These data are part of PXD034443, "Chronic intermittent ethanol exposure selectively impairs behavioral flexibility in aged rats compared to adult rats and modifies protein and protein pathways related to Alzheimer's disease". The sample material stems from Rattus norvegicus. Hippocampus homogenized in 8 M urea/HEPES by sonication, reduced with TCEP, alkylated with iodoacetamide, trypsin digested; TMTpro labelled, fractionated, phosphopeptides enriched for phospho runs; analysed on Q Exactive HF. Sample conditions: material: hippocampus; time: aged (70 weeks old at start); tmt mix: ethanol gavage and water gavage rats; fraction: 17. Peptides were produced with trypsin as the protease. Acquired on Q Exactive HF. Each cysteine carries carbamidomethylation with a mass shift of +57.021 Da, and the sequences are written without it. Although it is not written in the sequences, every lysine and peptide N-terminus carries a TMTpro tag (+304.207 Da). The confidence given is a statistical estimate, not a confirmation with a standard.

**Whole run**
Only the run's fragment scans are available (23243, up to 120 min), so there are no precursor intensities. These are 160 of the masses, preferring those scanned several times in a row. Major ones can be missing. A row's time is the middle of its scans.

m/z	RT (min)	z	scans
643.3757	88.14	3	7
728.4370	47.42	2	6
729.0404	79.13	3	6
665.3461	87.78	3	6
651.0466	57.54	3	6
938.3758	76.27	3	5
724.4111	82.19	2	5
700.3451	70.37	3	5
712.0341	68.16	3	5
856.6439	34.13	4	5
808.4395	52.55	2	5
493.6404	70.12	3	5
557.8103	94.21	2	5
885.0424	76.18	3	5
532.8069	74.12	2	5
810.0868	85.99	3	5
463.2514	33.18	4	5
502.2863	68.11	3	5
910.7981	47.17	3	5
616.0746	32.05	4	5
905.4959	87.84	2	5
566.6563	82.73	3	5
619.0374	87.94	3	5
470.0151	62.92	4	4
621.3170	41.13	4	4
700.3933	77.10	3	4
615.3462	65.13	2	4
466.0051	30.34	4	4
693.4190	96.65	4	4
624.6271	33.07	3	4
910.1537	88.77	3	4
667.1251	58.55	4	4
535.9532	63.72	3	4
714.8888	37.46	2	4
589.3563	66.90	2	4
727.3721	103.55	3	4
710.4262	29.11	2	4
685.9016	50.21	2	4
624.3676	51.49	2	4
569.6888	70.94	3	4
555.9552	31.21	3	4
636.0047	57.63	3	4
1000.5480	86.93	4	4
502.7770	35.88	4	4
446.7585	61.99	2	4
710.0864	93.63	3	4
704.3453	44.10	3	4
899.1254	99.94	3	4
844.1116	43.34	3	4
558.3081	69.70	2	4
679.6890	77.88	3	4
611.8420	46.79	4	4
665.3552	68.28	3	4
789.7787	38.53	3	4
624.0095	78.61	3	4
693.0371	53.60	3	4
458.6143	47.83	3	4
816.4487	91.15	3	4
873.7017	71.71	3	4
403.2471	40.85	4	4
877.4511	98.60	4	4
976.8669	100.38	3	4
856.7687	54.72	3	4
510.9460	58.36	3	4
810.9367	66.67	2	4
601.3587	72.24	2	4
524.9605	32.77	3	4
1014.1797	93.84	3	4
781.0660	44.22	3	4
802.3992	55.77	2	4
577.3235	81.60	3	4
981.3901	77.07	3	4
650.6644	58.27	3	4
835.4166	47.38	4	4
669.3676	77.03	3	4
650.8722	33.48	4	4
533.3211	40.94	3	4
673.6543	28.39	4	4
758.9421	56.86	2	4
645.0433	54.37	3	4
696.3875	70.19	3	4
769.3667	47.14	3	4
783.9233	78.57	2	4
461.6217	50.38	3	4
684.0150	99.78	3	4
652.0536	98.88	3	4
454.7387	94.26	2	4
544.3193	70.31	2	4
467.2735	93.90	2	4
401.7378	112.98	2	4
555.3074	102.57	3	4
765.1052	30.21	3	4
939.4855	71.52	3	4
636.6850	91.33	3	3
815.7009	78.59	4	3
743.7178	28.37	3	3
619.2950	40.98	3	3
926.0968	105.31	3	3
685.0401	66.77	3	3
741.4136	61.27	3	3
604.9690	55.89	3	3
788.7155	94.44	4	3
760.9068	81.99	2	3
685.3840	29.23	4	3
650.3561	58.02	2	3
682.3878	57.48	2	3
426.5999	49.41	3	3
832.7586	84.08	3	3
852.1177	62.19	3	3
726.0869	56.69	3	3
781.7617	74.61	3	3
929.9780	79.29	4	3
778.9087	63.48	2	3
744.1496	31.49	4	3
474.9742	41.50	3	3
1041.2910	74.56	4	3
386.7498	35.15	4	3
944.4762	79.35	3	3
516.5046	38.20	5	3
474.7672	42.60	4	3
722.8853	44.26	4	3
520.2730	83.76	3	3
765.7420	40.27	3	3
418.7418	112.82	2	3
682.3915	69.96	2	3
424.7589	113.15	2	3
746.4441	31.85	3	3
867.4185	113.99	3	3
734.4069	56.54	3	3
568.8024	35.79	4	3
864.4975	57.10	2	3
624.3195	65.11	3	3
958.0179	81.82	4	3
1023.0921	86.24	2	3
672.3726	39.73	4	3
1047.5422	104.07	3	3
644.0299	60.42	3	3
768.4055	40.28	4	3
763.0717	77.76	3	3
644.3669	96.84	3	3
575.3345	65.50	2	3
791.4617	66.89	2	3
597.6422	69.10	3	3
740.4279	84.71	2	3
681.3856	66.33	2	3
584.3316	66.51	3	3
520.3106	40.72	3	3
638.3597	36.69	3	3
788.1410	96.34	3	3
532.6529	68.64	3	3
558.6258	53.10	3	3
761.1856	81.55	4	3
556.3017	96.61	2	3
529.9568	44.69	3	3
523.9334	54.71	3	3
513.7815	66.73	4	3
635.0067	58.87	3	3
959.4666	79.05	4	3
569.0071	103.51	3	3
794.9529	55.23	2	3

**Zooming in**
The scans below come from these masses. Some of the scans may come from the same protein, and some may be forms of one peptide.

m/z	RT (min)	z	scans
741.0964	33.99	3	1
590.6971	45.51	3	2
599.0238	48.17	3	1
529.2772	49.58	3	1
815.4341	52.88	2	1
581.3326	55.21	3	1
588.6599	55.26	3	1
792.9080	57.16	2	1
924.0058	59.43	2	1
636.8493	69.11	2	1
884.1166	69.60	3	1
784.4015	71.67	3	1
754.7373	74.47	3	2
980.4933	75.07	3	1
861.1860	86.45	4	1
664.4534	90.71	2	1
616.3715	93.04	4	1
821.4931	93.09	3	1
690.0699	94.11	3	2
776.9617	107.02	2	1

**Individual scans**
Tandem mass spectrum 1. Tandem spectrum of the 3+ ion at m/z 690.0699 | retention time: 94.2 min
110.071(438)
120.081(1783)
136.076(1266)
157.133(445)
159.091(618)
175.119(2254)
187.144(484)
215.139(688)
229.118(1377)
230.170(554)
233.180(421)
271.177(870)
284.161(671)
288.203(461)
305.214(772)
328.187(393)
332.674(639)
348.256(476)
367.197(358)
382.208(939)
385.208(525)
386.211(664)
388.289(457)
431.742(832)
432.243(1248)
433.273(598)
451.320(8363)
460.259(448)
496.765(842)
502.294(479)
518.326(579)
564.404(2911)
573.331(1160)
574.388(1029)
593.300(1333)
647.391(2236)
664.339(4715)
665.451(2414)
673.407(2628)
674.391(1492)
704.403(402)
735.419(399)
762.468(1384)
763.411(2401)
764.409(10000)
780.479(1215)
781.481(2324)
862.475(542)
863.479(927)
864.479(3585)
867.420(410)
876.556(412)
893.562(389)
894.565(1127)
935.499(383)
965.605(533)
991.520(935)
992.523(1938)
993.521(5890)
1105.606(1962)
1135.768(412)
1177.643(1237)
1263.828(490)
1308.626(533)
Interpreted peaks: 451.320 = y1, 564.404 = y2, 665.451 = y3, 780.479 = y4, 893.562 = y5, 433.273 = b1, 593.300 = b2, 664.339 = b3, 763.411 = b4, 862.475 = b5, 991.520 = b6, 762.468 = y4-H2O, 735.419 = a4, 328.187 = int(VVE), 305.214 = cleaved tag
Possible peptides:
1. QCAVVELALDTIK | 99%

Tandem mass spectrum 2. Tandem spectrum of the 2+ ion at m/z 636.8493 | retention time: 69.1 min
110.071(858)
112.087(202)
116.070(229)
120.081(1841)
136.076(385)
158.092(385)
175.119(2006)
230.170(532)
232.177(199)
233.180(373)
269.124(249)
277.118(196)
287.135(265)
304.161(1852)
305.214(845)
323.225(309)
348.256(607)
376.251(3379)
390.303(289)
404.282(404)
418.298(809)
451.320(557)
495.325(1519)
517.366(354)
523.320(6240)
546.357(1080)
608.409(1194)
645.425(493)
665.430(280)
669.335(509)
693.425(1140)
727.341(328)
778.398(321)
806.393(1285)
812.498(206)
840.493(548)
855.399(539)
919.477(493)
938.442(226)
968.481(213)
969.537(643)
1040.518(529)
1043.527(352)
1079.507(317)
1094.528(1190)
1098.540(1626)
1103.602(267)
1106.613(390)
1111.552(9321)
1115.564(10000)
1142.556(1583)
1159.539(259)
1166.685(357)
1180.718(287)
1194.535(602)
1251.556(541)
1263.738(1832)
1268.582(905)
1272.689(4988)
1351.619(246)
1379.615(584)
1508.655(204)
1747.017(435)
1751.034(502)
Interpreted peaks: 175.119 = y1, 304.161 = y2, 727.341 = y5, 855.399 = y6, 418.298 = b1, 546.357 = b2, 693.425 = b3, 840.493 = b4, 969.537 = b5, 158.092 = y1-NH3, 287.135 = y2-NH3, 390.303 = a1, 665.430 = a3, 812.498 = a4, 1272.689 = precursor, 112.087 = imm(R-NH3), 120.081 = imm(F), 305.214 = cleaved tag
Possible peptides:
1. LQFFEER | 99%

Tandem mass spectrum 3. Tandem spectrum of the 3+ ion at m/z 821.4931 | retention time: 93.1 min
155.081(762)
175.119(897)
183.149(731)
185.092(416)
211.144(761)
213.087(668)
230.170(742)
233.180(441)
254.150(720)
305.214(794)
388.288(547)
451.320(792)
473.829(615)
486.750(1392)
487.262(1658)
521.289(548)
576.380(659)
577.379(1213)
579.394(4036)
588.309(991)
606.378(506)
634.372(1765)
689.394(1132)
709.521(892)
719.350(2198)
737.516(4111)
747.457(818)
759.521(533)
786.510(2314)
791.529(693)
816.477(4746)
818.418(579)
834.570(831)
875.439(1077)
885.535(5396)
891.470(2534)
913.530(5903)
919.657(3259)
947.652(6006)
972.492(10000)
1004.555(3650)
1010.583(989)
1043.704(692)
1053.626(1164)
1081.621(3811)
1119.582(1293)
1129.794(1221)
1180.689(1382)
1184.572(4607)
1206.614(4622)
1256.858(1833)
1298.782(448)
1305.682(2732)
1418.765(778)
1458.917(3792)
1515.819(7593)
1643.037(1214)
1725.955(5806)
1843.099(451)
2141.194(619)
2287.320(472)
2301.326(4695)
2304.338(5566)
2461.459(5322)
Interpreted peaks: 175.119 = y1, 689.394 = y6, 891.470 = y8, 1004.555 = y9, 1119.582 = y10, 1206.614 = y11, 1305.682 = y12, 1418.765 = y13, 1515.819 = y14, 1725.955 = y16, 737.516 = b1, 834.570 = b2, 947.652 = b3, 579.394 = b5++, 1256.858 = b6, 1458.917 = b8, 786.510 = b9++, 1643.037 = b10, 1843.099 = b12-H2O, 709.521 = a1, 919.657 = a3, 183.149 = int(PI-CO), 211.144 = int(PI), 305.214 = cleaved tag
Possible peptides:
1. KPIPLVSDLAMSLVQSR | 80%
2. KPLPLVSDLAMSLVQSR | 20%
Mass alone cannot separate the I and L versions.

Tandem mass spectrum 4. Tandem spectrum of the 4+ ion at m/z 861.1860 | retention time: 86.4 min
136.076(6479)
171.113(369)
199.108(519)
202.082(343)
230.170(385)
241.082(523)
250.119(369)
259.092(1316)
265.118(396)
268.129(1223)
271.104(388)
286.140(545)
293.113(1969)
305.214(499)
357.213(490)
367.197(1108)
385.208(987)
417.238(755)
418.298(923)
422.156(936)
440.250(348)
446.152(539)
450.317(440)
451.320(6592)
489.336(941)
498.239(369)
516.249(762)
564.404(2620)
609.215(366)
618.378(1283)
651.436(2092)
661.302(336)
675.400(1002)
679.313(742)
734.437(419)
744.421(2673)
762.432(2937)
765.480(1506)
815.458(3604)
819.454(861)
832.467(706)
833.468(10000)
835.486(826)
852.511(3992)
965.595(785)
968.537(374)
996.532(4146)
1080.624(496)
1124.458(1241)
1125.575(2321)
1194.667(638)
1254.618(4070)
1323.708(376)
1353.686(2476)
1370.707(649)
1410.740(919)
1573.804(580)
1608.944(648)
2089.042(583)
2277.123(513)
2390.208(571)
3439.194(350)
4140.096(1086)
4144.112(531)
Interpreted peaks: 451.320 = y1, 564.404 = y2, 651.436 = y3, 765.480 = y4, 852.511 = y5, 965.595 = y6, 1080.624 = y7, 1194.667 = y8, 1323.708 = y9, 1410.740 = y10, 1573.804 = y11, 2089.042 = y16, 418.298 = b1, 489.336 = b2, 618.378 = b3, 675.400 = b4, 762.432 = b5, 833.468 = b6, 996.532 = b7, 1125.575 = b8, 1254.618 = b9, 1353.686 = b10, 835.486 = y5-NH3, 744.421 = b5-H2O, 815.458 = b6-H2O, 734.437 = a5, 968.537 = a7, 171.113 = int(PT-CO), 199.108 = int(PT), 202.082 = int(SN), 241.082 = int(EE-H2O), 259.092 = int(EE), 265.118 = int(YE-CO), 268.129 = int(PTS-H2O), 286.140 = int(PTS), 293.113 = int(YE), 385.208 = int(VPTS), 422.156 = int(YEE), 446.152 = int(SEND), 516.249 = int(PTSVM), 679.313 = int(PTSVMY), 136.076 = imm(Y), 305.214 = cleaved tag
Possible peptides:
1. LAEGSAYEEVPTSVMYSENDISNSIK | 99%

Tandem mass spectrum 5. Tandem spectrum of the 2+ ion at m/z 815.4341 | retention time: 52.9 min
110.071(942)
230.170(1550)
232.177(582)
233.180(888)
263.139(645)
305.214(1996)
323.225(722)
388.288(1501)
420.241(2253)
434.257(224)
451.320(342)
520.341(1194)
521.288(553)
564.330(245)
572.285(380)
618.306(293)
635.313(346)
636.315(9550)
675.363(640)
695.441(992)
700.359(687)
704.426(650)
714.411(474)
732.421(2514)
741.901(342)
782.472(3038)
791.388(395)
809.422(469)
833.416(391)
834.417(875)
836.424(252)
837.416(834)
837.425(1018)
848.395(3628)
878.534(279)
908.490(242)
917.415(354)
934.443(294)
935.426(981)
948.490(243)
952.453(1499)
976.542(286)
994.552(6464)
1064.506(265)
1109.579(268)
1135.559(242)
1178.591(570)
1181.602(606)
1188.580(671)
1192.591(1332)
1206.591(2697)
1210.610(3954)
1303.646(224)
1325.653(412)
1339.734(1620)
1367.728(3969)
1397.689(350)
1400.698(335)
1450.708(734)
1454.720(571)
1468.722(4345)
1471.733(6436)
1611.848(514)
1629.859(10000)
Interpreted peaks: 263.139 = y2, 695.441 = y3, 782.472 = y4, 994.552 = y6, 1109.579 = y7, 420.241 = b1, 521.288 = b2, 636.315 = b3, 848.395 = b5, 935.426 = b6, 1367.728 = b7, 976.542 = y6-H2O, 618.306 = b3-H2O, 917.415 = b6-H2O, 675.363 = b7-H2O++, 1339.734 = a7, 1629.859 = precursor, 520.341 = int(SK), 732.421 = int(PDSK), 305.214 = cleaved tag
Possible peptides:
1. DTDPDSKPF | 99%

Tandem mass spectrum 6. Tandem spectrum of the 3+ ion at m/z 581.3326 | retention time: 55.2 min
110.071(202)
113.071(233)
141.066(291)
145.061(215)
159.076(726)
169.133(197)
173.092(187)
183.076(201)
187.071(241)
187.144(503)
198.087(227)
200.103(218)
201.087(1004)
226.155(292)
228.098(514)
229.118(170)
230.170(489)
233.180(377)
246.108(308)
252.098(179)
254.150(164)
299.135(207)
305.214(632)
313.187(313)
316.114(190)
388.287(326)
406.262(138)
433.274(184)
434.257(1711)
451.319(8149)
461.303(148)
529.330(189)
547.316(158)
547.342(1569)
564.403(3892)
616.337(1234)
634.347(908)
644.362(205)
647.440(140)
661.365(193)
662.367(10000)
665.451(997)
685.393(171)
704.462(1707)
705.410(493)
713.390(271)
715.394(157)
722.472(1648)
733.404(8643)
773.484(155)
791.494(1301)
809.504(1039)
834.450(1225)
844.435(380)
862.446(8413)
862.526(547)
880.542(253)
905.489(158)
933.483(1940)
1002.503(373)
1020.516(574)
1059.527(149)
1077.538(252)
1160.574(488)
Interpreted peaks: 451.319 = y1, 564.403 = y2, 665.451 = y3, 722.472 = y4, 809.504 = y5, 880.542 = y6, 434.257 = b1, 547.342 = b2, 662.367 = b3, 733.404 = b4, 862.446 = b5, 933.483 = b6, 1020.516 = b7, 1077.538 = b8, 647.440 = y3-H2O, 704.462 = y4-H2O, 791.494 = y5-H2O, 862.526 = y6-H2O, 529.330 = b2-H2O, 644.362 = b3-H2O, 715.394 = b4-H2O, 844.435 = b5-H2O, 1002.503 = b7-H2O, 1059.527 = b8-H2O, 1160.574 = b9-H2O, 406.262 = a1, 705.410 = a4, 834.450 = a5, 905.489 = a6, 141.066 = int(AS-H2O), 145.061 = int(SG), 159.076 = int(AS), 173.092 = int(AE-CO), 183.076 = int(AE-H2O), 187.071 = int(DA), 201.087 = int(AE), 228.098 = int(SGT-H2O), 229.118 = int(LD), 246.108 = int(SGT), 316.114 = int(DAE), 305.214 = cleaved tag
Possible peptides:
1. ELDAEASGTLK | 99%

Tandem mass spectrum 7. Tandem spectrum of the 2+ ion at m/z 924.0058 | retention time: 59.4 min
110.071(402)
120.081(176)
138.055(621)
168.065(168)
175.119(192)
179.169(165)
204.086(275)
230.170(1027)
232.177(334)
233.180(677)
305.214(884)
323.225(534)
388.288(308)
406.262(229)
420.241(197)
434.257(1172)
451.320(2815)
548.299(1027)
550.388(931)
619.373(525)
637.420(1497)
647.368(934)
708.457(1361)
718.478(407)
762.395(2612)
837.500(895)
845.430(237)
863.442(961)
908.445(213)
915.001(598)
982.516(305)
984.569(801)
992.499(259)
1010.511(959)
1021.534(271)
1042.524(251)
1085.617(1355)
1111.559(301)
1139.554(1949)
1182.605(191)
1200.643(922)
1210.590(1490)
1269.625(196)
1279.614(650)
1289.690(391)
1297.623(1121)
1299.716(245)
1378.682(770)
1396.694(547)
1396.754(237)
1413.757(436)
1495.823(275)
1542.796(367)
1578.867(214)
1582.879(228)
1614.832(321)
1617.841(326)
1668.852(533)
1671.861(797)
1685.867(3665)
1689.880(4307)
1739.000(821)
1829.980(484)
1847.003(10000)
Interpreted peaks: 451.320 = y1, 550.388 = y2, 637.420 = y3, 708.457 = y4, 837.500 = y5, 984.569 = y6, 1085.617 = y7, 1200.643 = y8, 1299.716 = y9, 1413.757 = y10, 434.257 = b1, 548.299 = b2, 647.368 = b3, 762.395 = b4, 863.442 = b5, 1010.511 = b6, 1139.554 = b7, 1210.590 = b8, 1297.623 = b9, 1396.694 = b10, 845.430 = b5-H2O, 992.499 = b6-H2O, 1279.614 = b9-H2O, 1378.682 = b10-H2O, 406.262 = a1, 619.373 = a3, 982.516 = a6, 1111.559 = a7, 1269.625 = a9, 915.001 = precursor-H2O++, 1847.003 = precursor, 120.081 = imm(F), 305.214 = cleaved tag
Possible peptides:
1. ENVDTFEASVK | 99%

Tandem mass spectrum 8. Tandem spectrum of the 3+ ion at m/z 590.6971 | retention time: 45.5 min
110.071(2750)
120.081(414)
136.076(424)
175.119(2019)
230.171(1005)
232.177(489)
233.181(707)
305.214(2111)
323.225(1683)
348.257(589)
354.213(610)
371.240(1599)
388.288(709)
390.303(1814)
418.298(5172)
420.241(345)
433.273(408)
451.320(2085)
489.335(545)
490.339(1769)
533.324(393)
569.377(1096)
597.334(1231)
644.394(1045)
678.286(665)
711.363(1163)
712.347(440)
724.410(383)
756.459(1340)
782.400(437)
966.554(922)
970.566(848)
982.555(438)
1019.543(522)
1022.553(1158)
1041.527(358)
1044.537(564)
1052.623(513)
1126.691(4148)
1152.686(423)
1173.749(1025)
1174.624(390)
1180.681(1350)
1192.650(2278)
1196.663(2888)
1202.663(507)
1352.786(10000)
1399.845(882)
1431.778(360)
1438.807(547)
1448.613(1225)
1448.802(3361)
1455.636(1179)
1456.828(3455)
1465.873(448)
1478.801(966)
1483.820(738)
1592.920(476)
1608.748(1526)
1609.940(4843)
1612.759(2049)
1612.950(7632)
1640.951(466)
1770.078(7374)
Interpreted peaks: 175.119 = y1, 371.240 = y3, 597.334 = y5, 1126.691 = y7, 1352.786 = y9, 418.298 = b1, 644.394 = b3, 1173.749 = b5, 1399.845 = b7, 354.213 = y3-NH3, 390.303 = a1, 1770.078 = precursor, 756.459 = int(PEPK), 982.555 = int(PEPKPE), 305.214 = cleaved tag
Possible peptides:
1. IPEPKPEPVR | 98%

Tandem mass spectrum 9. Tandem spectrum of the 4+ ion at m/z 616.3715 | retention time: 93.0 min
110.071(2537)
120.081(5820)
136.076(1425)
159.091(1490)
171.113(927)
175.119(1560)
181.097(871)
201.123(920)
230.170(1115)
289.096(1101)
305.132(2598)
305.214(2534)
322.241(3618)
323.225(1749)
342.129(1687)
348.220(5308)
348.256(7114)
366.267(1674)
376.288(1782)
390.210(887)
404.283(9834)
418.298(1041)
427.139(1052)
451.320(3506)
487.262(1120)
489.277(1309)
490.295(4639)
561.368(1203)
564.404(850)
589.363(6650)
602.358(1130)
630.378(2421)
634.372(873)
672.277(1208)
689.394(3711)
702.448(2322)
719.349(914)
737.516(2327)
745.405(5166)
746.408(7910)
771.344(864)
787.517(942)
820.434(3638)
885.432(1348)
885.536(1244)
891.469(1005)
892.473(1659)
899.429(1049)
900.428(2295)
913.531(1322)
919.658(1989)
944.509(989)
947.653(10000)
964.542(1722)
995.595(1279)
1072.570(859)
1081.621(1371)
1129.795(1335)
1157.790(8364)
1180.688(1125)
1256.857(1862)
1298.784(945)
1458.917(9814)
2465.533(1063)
Interpreted peaks: 175.119 = y1, 390.210 = y3, 489.277 = y4, 602.358 = y5, 689.394 = y6, 820.434 = y7, 891.469 = y8, 737.516 = b1, 947.653 = b3, 1157.790 = b5, 1256.857 = b6, 1458.917 = b8, 919.658 = a3, 1129.795 = a5, 305.214 = cleaved tag
Possible peptides:
1. KPIPLVSDLAMSLVQSR | 80%
2. KPLPLVSDLAMSLVQSR | 20%
Mass alone cannot separate the I and L versions.

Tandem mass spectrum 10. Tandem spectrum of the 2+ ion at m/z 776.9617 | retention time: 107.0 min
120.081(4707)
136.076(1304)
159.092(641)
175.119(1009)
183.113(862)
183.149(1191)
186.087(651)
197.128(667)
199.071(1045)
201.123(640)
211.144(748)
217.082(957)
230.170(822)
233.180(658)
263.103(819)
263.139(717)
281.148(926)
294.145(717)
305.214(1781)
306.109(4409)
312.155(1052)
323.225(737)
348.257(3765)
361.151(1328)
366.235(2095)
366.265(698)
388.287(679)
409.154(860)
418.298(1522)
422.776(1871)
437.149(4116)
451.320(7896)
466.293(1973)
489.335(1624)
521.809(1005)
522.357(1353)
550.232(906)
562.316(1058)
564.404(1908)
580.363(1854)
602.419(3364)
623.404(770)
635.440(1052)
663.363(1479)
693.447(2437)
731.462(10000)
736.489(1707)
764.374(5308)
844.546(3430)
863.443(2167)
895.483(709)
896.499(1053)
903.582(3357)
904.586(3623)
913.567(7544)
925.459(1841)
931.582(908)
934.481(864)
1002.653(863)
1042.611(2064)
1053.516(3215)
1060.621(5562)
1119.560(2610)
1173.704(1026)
Interpreted peaks: 281.148 = y2, 418.298 = b1, 489.335 = b2, 602.419 = b3, 731.462 = b4, 844.546 = b5, 931.582 = b6, 1060.621 = b7, 1173.704 = b8, 263.139 = y2-H2O, 913.567 = b6-H2O, 1042.611 = b7-H2O, 903.582 = a6, 136.076 = imm(Y), 305.214 = cleaved tag, 904.586 = a6 13C
Possible peptides:
1. IALELSELVVY | 99%

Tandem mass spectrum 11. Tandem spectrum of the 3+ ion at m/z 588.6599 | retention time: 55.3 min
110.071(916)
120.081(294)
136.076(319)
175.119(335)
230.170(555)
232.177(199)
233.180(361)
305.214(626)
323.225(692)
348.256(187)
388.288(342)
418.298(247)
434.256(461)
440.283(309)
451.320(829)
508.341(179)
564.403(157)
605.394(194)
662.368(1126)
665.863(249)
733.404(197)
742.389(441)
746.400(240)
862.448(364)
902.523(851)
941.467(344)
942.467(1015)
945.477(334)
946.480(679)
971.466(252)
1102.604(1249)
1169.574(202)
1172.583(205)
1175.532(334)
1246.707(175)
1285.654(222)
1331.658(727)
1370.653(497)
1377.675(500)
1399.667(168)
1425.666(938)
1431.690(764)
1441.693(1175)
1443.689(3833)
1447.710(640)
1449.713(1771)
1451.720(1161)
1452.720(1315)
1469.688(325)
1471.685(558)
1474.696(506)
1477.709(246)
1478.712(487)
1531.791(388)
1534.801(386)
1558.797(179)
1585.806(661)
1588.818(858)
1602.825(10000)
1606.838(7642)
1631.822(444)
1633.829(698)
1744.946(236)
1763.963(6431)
Interpreted peaks: -
Possible peptides: unidentified

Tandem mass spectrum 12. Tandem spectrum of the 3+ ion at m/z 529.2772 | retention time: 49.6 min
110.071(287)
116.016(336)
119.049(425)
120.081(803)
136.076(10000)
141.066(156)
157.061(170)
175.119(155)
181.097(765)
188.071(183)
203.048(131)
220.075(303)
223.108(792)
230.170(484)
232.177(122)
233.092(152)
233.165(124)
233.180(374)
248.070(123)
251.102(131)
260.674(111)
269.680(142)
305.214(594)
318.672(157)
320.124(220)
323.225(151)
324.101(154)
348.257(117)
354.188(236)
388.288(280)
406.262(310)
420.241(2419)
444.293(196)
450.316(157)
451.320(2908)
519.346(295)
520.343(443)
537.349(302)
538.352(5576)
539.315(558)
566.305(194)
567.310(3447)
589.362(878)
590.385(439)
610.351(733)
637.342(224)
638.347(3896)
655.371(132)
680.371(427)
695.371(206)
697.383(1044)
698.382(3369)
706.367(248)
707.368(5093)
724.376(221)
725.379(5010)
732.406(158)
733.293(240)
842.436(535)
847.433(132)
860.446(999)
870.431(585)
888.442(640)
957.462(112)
Interpreted peaks: 451.320 = y1, 538.352 = y2, 269.680 = y2++, 698.382 = y3, 420.241 = b1, 567.310 = b2, 638.347 = b3, 725.379 = b4, 888.442 = b5, 520.343 = y2-H2O, 260.674 = y2-H2O++, 680.371 = y3-H2O, 707.368 = b4-H2O, 870.431 = b5-H2O, 539.315 = a2, 610.351 = a3, 697.383 = a4, 860.446 = a5, 220.075 = int(CS-CO), 223.108 = int(SY-CO), 233.092 = int(SY-H2O), 248.070 = int(CS), 251.102 = int(SY), 324.101 = int(YC), 120.081 = imm(F), 136.076 = imm(Y), 305.214 = cleaved tag
Possible peptides:
1. DFASYCSK | 99%

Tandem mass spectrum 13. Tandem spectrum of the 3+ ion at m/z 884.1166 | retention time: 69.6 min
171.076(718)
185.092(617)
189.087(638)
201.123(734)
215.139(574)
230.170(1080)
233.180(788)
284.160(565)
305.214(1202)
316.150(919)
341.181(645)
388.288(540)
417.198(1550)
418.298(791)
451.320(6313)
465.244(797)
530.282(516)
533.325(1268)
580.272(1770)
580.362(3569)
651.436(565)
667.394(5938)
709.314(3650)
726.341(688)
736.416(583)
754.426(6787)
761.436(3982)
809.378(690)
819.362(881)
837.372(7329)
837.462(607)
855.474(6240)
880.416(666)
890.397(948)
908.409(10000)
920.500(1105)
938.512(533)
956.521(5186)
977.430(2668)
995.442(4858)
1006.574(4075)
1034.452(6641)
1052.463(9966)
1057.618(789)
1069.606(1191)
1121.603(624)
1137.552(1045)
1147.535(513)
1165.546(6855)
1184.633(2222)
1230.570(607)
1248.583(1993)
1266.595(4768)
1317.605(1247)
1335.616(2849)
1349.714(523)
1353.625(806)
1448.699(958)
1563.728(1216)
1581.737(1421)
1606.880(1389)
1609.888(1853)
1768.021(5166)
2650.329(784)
Interpreted peaks: 451.320 = y1, 580.362 = y2, 667.394 = y3, 754.426 = y4, 855.474 = y5, 956.521 = y6, 1069.606 = y7, 1184.633 = y8, 465.244 = b1, 580.272 = b2, 709.314 = b3, 837.372 = b4, 908.409 = b5, 995.442 = b6, 1052.463 = b7, 1165.546 = b8, 1266.595 = b9, 1353.625 = b10, 1581.737 = b12, 736.416 = y4-H2O, 837.462 = y5-H2O, 938.512 = y6-H2O, 819.362 = b4-H2O, 890.397 = b5-H2O, 977.430 = b6-H2O, 1034.452 = b7-H2O, 1147.535 = b8-H2O, 1248.583 = b9-H2O, 1335.616 = b10-H2O, 1448.699 = b11-H2O, 1563.728 = b12-H2O, 809.378 = a4, 880.416 = a5, 1137.552 = a8, 2650.329 = precursor, 171.076 = int(TS-H2O), 189.087 = int(TS), 201.123 = int(SL), 215.139 = int(LT), 316.150 = int(SLD), 417.198 = int(TSLD), 305.214 = cleaved tag
Possible peptides:
1. CDEQASGLTSLDLTTSSEK | 99%
Probably co-isolated: IDIDPEETVK (2+), giving 533.325 = b2, 651.436 = y3, 761.436 = b4, 1006.574 = y6, 1121.603 = y7, 1349.714 = y9

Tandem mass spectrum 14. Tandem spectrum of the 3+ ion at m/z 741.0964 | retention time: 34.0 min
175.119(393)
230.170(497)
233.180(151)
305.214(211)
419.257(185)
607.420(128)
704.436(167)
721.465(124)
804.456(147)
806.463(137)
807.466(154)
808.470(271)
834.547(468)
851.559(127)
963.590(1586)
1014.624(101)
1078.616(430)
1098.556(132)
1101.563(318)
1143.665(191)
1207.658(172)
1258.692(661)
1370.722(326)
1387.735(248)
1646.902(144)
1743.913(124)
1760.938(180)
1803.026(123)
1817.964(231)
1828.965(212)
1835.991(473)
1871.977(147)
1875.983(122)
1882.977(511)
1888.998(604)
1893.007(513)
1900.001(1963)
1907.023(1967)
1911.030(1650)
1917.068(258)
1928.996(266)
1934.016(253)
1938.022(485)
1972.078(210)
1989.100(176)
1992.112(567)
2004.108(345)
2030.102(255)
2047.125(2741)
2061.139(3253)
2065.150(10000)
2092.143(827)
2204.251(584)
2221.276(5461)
Interpreted peaks: 175.119 = y1, 607.420 = y2, 721.465 = y3, 834.547 = y4, 963.590 = y5, 1078.616 = y6, 1207.658 = y7, 1370.722 = y8, 1803.026 = y9, 419.257 = b1, 851.559 = b2, 1014.624 = b3, 1143.665 = b4, 1258.692 = b5, 1387.735 = b6, 704.436 = y3-NH3, 2221.276 = precursor, 305.214 = cleaved tag
Possible peptides:
1. NKYEDEINKR | 99%

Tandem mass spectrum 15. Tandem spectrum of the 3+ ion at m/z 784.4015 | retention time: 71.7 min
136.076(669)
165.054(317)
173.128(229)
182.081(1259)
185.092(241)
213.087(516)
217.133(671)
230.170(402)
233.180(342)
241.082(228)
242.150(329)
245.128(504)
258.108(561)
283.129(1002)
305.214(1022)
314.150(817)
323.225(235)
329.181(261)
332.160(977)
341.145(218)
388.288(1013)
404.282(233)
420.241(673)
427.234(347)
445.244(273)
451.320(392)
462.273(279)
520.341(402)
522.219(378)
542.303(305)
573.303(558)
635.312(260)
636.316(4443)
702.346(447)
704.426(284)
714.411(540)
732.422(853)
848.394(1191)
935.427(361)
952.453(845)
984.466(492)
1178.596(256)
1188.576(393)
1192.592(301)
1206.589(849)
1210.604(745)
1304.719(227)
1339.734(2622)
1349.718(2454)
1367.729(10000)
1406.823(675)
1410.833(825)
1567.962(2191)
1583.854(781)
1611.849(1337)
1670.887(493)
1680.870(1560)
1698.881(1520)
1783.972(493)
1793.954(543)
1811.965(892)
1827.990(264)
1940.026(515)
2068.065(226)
Compared with scan 5, this peptide measures about 721.33 Da heavier. Recurring here: scan 5's b1, b3, b5, b6 and b7. Moved by the same mass: that scan's y2 to 984.466 (y8 here).
Interpreted peaks: 182.081 = y1, 283.129 = y2, 984.466 = y8, 420.241 = b1, 636.316 = b3, 848.394 = b5, 935.427 = b6, 1367.729 = b7, 1611.849 = b9, 1698.881 = b10, 1811.965 = b11, 1940.026 = b12, 522.219 = y4-H2O, 1349.718 = b7-H2O, 1680.870 = b10-H2O, 1793.954 = b11-H2O, 1339.734 = a7, 1583.854 = a9, 1670.887 = a10, 1783.972 = a11, 185.092 = int(DP-CO), 213.087 = int(DP), 217.133 = int(PF-CO), 242.150 = int(LQ), 245.128 = int(PF), 258.108 = int(QE), 314.150 = int(PFS-H2O), 329.181 = int(SLQ), 332.160 = int(PFS), 445.244 = int(PFSL), 520.341 = int(SK), 573.303 = int(PFSLQ), 702.346 = int(PFSLQE), 732.422 = int(PDSK), 136.076 = imm(Y), 305.214 = cleaved tag
Possible peptides:
1. DTDPDSKPFSLQETY | 99%

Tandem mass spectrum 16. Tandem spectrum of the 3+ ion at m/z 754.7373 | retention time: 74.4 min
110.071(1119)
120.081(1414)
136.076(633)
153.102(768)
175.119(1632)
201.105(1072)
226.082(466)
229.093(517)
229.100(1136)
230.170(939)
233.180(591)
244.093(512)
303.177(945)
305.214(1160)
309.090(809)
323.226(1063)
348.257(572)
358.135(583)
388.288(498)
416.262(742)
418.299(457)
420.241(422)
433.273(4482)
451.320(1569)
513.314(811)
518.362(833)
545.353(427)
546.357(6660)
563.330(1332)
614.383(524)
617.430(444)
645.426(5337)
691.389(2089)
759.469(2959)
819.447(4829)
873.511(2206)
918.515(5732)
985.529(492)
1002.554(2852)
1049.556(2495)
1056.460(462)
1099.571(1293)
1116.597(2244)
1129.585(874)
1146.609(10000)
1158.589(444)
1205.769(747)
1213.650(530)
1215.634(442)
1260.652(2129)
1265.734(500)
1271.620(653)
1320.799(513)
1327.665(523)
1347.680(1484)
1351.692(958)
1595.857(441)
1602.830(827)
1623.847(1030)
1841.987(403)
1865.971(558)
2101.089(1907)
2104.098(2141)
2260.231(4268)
Interpreted peaks: 175.119 = y1, 303.177 = y2, 416.262 = y3, 563.330 = y4, 691.389 = y5, 819.447 = y6, 918.515 = y7, 1049.556 = y8, 1146.609 = y9, 1260.652 = y10, 433.273 = b1, 546.357 = b2, 645.426 = b3, 759.469 = b4, 873.511 = b5, 1002.554 = b6, 1116.597 = b7, 1213.650 = b8, 1129.585 = y9-NH3, 985.529 = b6-NH3, 1099.571 = b7-NH3, 1327.665 = b9-NH3, 518.362 = a2, 617.430 = a3, 201.105 = int(PM-CO), 226.082 = int(NE-H2O), 229.093 = int(NN), 229.100 = int(PM), 244.093 = int(NE), 358.135 = int(NNE), 120.081 = imm(F), 305.214 = cleaved tag
Possible peptides:
1. QIVNNENPMVQQFIQR | 99%

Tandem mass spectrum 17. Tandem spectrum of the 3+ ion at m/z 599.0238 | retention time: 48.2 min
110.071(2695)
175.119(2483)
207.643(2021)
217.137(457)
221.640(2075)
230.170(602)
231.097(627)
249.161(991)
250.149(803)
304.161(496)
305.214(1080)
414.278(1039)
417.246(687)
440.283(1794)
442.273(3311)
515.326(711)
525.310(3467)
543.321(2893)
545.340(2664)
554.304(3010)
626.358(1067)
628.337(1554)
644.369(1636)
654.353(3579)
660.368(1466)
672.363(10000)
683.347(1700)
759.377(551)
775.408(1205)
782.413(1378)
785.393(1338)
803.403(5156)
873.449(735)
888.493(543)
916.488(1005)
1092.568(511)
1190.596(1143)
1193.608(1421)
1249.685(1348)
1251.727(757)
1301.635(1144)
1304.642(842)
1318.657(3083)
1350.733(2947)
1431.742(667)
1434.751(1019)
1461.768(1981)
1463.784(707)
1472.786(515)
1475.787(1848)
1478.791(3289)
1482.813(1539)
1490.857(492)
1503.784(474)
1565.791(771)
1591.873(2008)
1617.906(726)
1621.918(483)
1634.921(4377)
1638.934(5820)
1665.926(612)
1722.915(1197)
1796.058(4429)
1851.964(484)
Interpreted peaks: 175.119 = y1, 545.340 = y5, 660.368 = y6, 775.408 = y7, 644.369 = y9-NH3++, 1490.857 = b9-NH3, 305.214 = cleaved tag
Possible peptides:
1. SVKPDDLGSLR | 90%

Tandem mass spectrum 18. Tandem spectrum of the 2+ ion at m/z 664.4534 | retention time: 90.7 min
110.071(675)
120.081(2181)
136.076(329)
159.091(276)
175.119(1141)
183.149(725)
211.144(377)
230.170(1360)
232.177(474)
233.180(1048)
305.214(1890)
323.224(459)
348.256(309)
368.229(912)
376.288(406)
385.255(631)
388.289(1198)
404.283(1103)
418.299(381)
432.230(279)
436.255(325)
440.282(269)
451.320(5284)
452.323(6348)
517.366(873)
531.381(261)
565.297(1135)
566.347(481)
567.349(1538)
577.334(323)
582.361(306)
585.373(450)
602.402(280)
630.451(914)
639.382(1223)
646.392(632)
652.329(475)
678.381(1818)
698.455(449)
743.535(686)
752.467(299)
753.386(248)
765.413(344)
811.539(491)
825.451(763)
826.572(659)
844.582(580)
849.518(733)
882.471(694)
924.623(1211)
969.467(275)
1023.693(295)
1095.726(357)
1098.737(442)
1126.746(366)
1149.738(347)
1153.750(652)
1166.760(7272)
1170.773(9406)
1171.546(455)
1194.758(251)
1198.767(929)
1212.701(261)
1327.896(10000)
Interpreted peaks: 175.119 = y1, 385.255 = y3, 585.373 = y5, 698.455 = y6, 811.539 = y7, 924.623 = y8, 404.283 = b1, 517.366 = b2, 630.451 = b3, 743.535 = b4, 844.582 = b5, 368.229 = y3-NH3, 826.572 = b5-H2O, 376.288 = a1, 1327.896 = precursor, 305.214 = cleaved tag
Possible peptides:
1. VLILTVPLR | 90%

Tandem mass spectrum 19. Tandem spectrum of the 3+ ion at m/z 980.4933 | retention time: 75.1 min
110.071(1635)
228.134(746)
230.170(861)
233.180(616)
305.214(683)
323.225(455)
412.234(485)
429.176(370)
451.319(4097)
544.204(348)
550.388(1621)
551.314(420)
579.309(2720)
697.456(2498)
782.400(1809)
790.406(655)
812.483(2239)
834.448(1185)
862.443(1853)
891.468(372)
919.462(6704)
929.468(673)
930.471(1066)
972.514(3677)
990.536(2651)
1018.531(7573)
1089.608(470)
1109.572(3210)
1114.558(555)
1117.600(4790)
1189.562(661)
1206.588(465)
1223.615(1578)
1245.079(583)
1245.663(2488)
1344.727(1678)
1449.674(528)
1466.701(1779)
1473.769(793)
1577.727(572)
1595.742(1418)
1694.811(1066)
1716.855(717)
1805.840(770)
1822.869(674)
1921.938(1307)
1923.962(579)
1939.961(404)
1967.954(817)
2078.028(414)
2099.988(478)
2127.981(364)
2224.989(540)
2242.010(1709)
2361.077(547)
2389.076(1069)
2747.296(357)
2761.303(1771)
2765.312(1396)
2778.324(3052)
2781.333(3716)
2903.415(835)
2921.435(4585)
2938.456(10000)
Interpreted peaks: 451.319 = y1, 550.388 = y2, 697.456 = y3, 812.483 = y4, 972.514 = y5, 1109.572 = y6, 1223.615 = y7, 1466.701 = y9, 1595.742 = y10, 1694.811 = y11, 1822.869 = y12, 1921.938 = y13, 2078.028 = y15, 579.309 = b2, 862.443 = b4, 919.462 = b5, 1018.531 = b6, 1117.600 = b7, 1245.663 = b8, 1344.727 = b9, 1473.769 = b10, 1716.855 = b12, 1967.954 = b14, 2127.981 = b15, 1245.079 = b18++, 1206.588 = y7-NH3, 1449.674 = y9-NH3, 1577.727 = y10-H2O, 1805.840 = y12-NH3, 2224.989 = b16-H2O, 551.314 = a2, 834.448 = a4, 891.468 = a5, 990.536 = a6, 1089.608 = a7, 1939.961 = a14, 2099.988 = a15, 228.134 = int(VQ), 110.071 = imm(H), 305.214 = cleaved tag
Possible peptides:
1. Q[Ammonia-loss]YPWGVVQVENENHCDFVK | 75%

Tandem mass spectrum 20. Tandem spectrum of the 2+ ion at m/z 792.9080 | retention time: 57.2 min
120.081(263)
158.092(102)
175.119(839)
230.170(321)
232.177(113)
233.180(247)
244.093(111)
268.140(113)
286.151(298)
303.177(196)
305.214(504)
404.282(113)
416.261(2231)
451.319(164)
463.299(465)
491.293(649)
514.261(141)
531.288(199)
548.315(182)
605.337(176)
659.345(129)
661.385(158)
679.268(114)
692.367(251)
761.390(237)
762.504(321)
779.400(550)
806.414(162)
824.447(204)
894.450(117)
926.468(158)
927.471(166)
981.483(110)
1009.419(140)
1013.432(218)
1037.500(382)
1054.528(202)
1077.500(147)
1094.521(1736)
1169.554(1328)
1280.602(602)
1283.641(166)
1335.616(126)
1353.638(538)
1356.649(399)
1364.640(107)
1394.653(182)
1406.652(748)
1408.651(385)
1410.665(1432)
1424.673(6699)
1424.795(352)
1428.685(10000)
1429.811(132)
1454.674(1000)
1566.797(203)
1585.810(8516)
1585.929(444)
Interpreted peaks: 175.119 = y1, 303.177 = y2, 416.261 = y3, 531.288 = y4, 659.345 = y5, 806.414 = y6, 1037.500 = y9, 1094.521 = y10, 491.293 = b1, 548.315 = b2, 605.337 = b3, 692.367 = b4, 779.400 = b5, 926.468 = b6, 1054.528 = b7, 1169.554 = b8, 158.092 = y1-NH3, 286.151 = y2-NH3, 514.261 = y4-NH3, 1077.500 = y10-NH3, 761.390 = b5-H2O, 463.299 = a1, 120.081 = imm(F), 305.214 = cleaved tag, 927.471 = b6 13C
Possible peptides:
1. WGGSSFQDIQR | 99%

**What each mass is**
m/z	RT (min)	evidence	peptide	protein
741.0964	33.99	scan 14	NKYEDEINKR	KRT1 of Homo sapiens (or a close relative), a contaminant
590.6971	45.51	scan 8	IPEPKPEPVR	Speg
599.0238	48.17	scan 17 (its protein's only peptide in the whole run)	SVKPDDLGSLR	Rasa3 (rests on one peptide)
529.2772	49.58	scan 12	DFASYCSK	Unc13a
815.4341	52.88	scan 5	DTDPDSKPF	Septin11
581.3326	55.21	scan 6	ELDAEASGTLK	Unc13a
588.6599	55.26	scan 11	no label	-
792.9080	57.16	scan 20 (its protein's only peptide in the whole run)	WGGSSFQDIQR	Lgi1 (rests on one peptide)
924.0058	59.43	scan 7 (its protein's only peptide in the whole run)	ENVDTFEASVK	Prp4k (rests on one peptide)
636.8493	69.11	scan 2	LQFFEER	Speg
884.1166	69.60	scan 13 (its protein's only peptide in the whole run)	CDEQASGLTSLDLTTSSEK	Skic2 (rests on one peptide)
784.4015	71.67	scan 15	DTDPDSKPFSLQETY	Septin11
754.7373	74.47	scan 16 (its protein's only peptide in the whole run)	QIVNNENPMVQQFIQR	Gria3 (rests on one peptide)
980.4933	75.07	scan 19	Q[Ammonia-loss]YPWGVVQVENENHCDFVK (uncertain)	Septin11 (or a close relative), if the peptide is right
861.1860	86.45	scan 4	LAEGSAYEEVPTSVMYSENDISNSIK	Plcg1
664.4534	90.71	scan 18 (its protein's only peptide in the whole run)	VLILTVPLR	Slc4a1 (rests on one peptide)
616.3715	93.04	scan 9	KPIPLVSDLAMSLVQSR (I or L uncertain)	Unc13a (or a close relative)
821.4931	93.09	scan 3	KPIPLVSDLAMSLVQSR (I or L uncertain)	Unc13a (or a close relative)
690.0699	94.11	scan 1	QCAVVELALDTIK	Unc13a
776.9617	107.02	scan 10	IALELSELVVY	Plcg1

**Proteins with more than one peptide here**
- Scans 1, 3, 6, 9 and 12: 4 peptides of Protein unc-13 homolog A (Unc13a, Q62768). These scans cover residues 511-527, 1252-1259, 1290-1300 and 1471-1483 of its 1735 residues. 1 of the peptides could also come from a close relative.
- Scans 2 and 8: 2 peptides of Striated muscle-specific serine/threonine-protein kinase (Speg, Q63638). These scans cover residues 408-414 and 2220-2229 of its 3259 residues.
- Scans 4 and 10: 2 peptides of 1-phosphatidylinositol 4,5-bisphosphate phosphodiesterase gamma-1 (Plcg1, P10686). These scans cover residues 466-491 and 949-959 of its 1290 residues.
- Scans 5 and 15: 2 peptides of Septin-11 (Septin11, B3GNI6). These scans cover residues 309-323 of its 431 residues. Scan 19 may belong here too.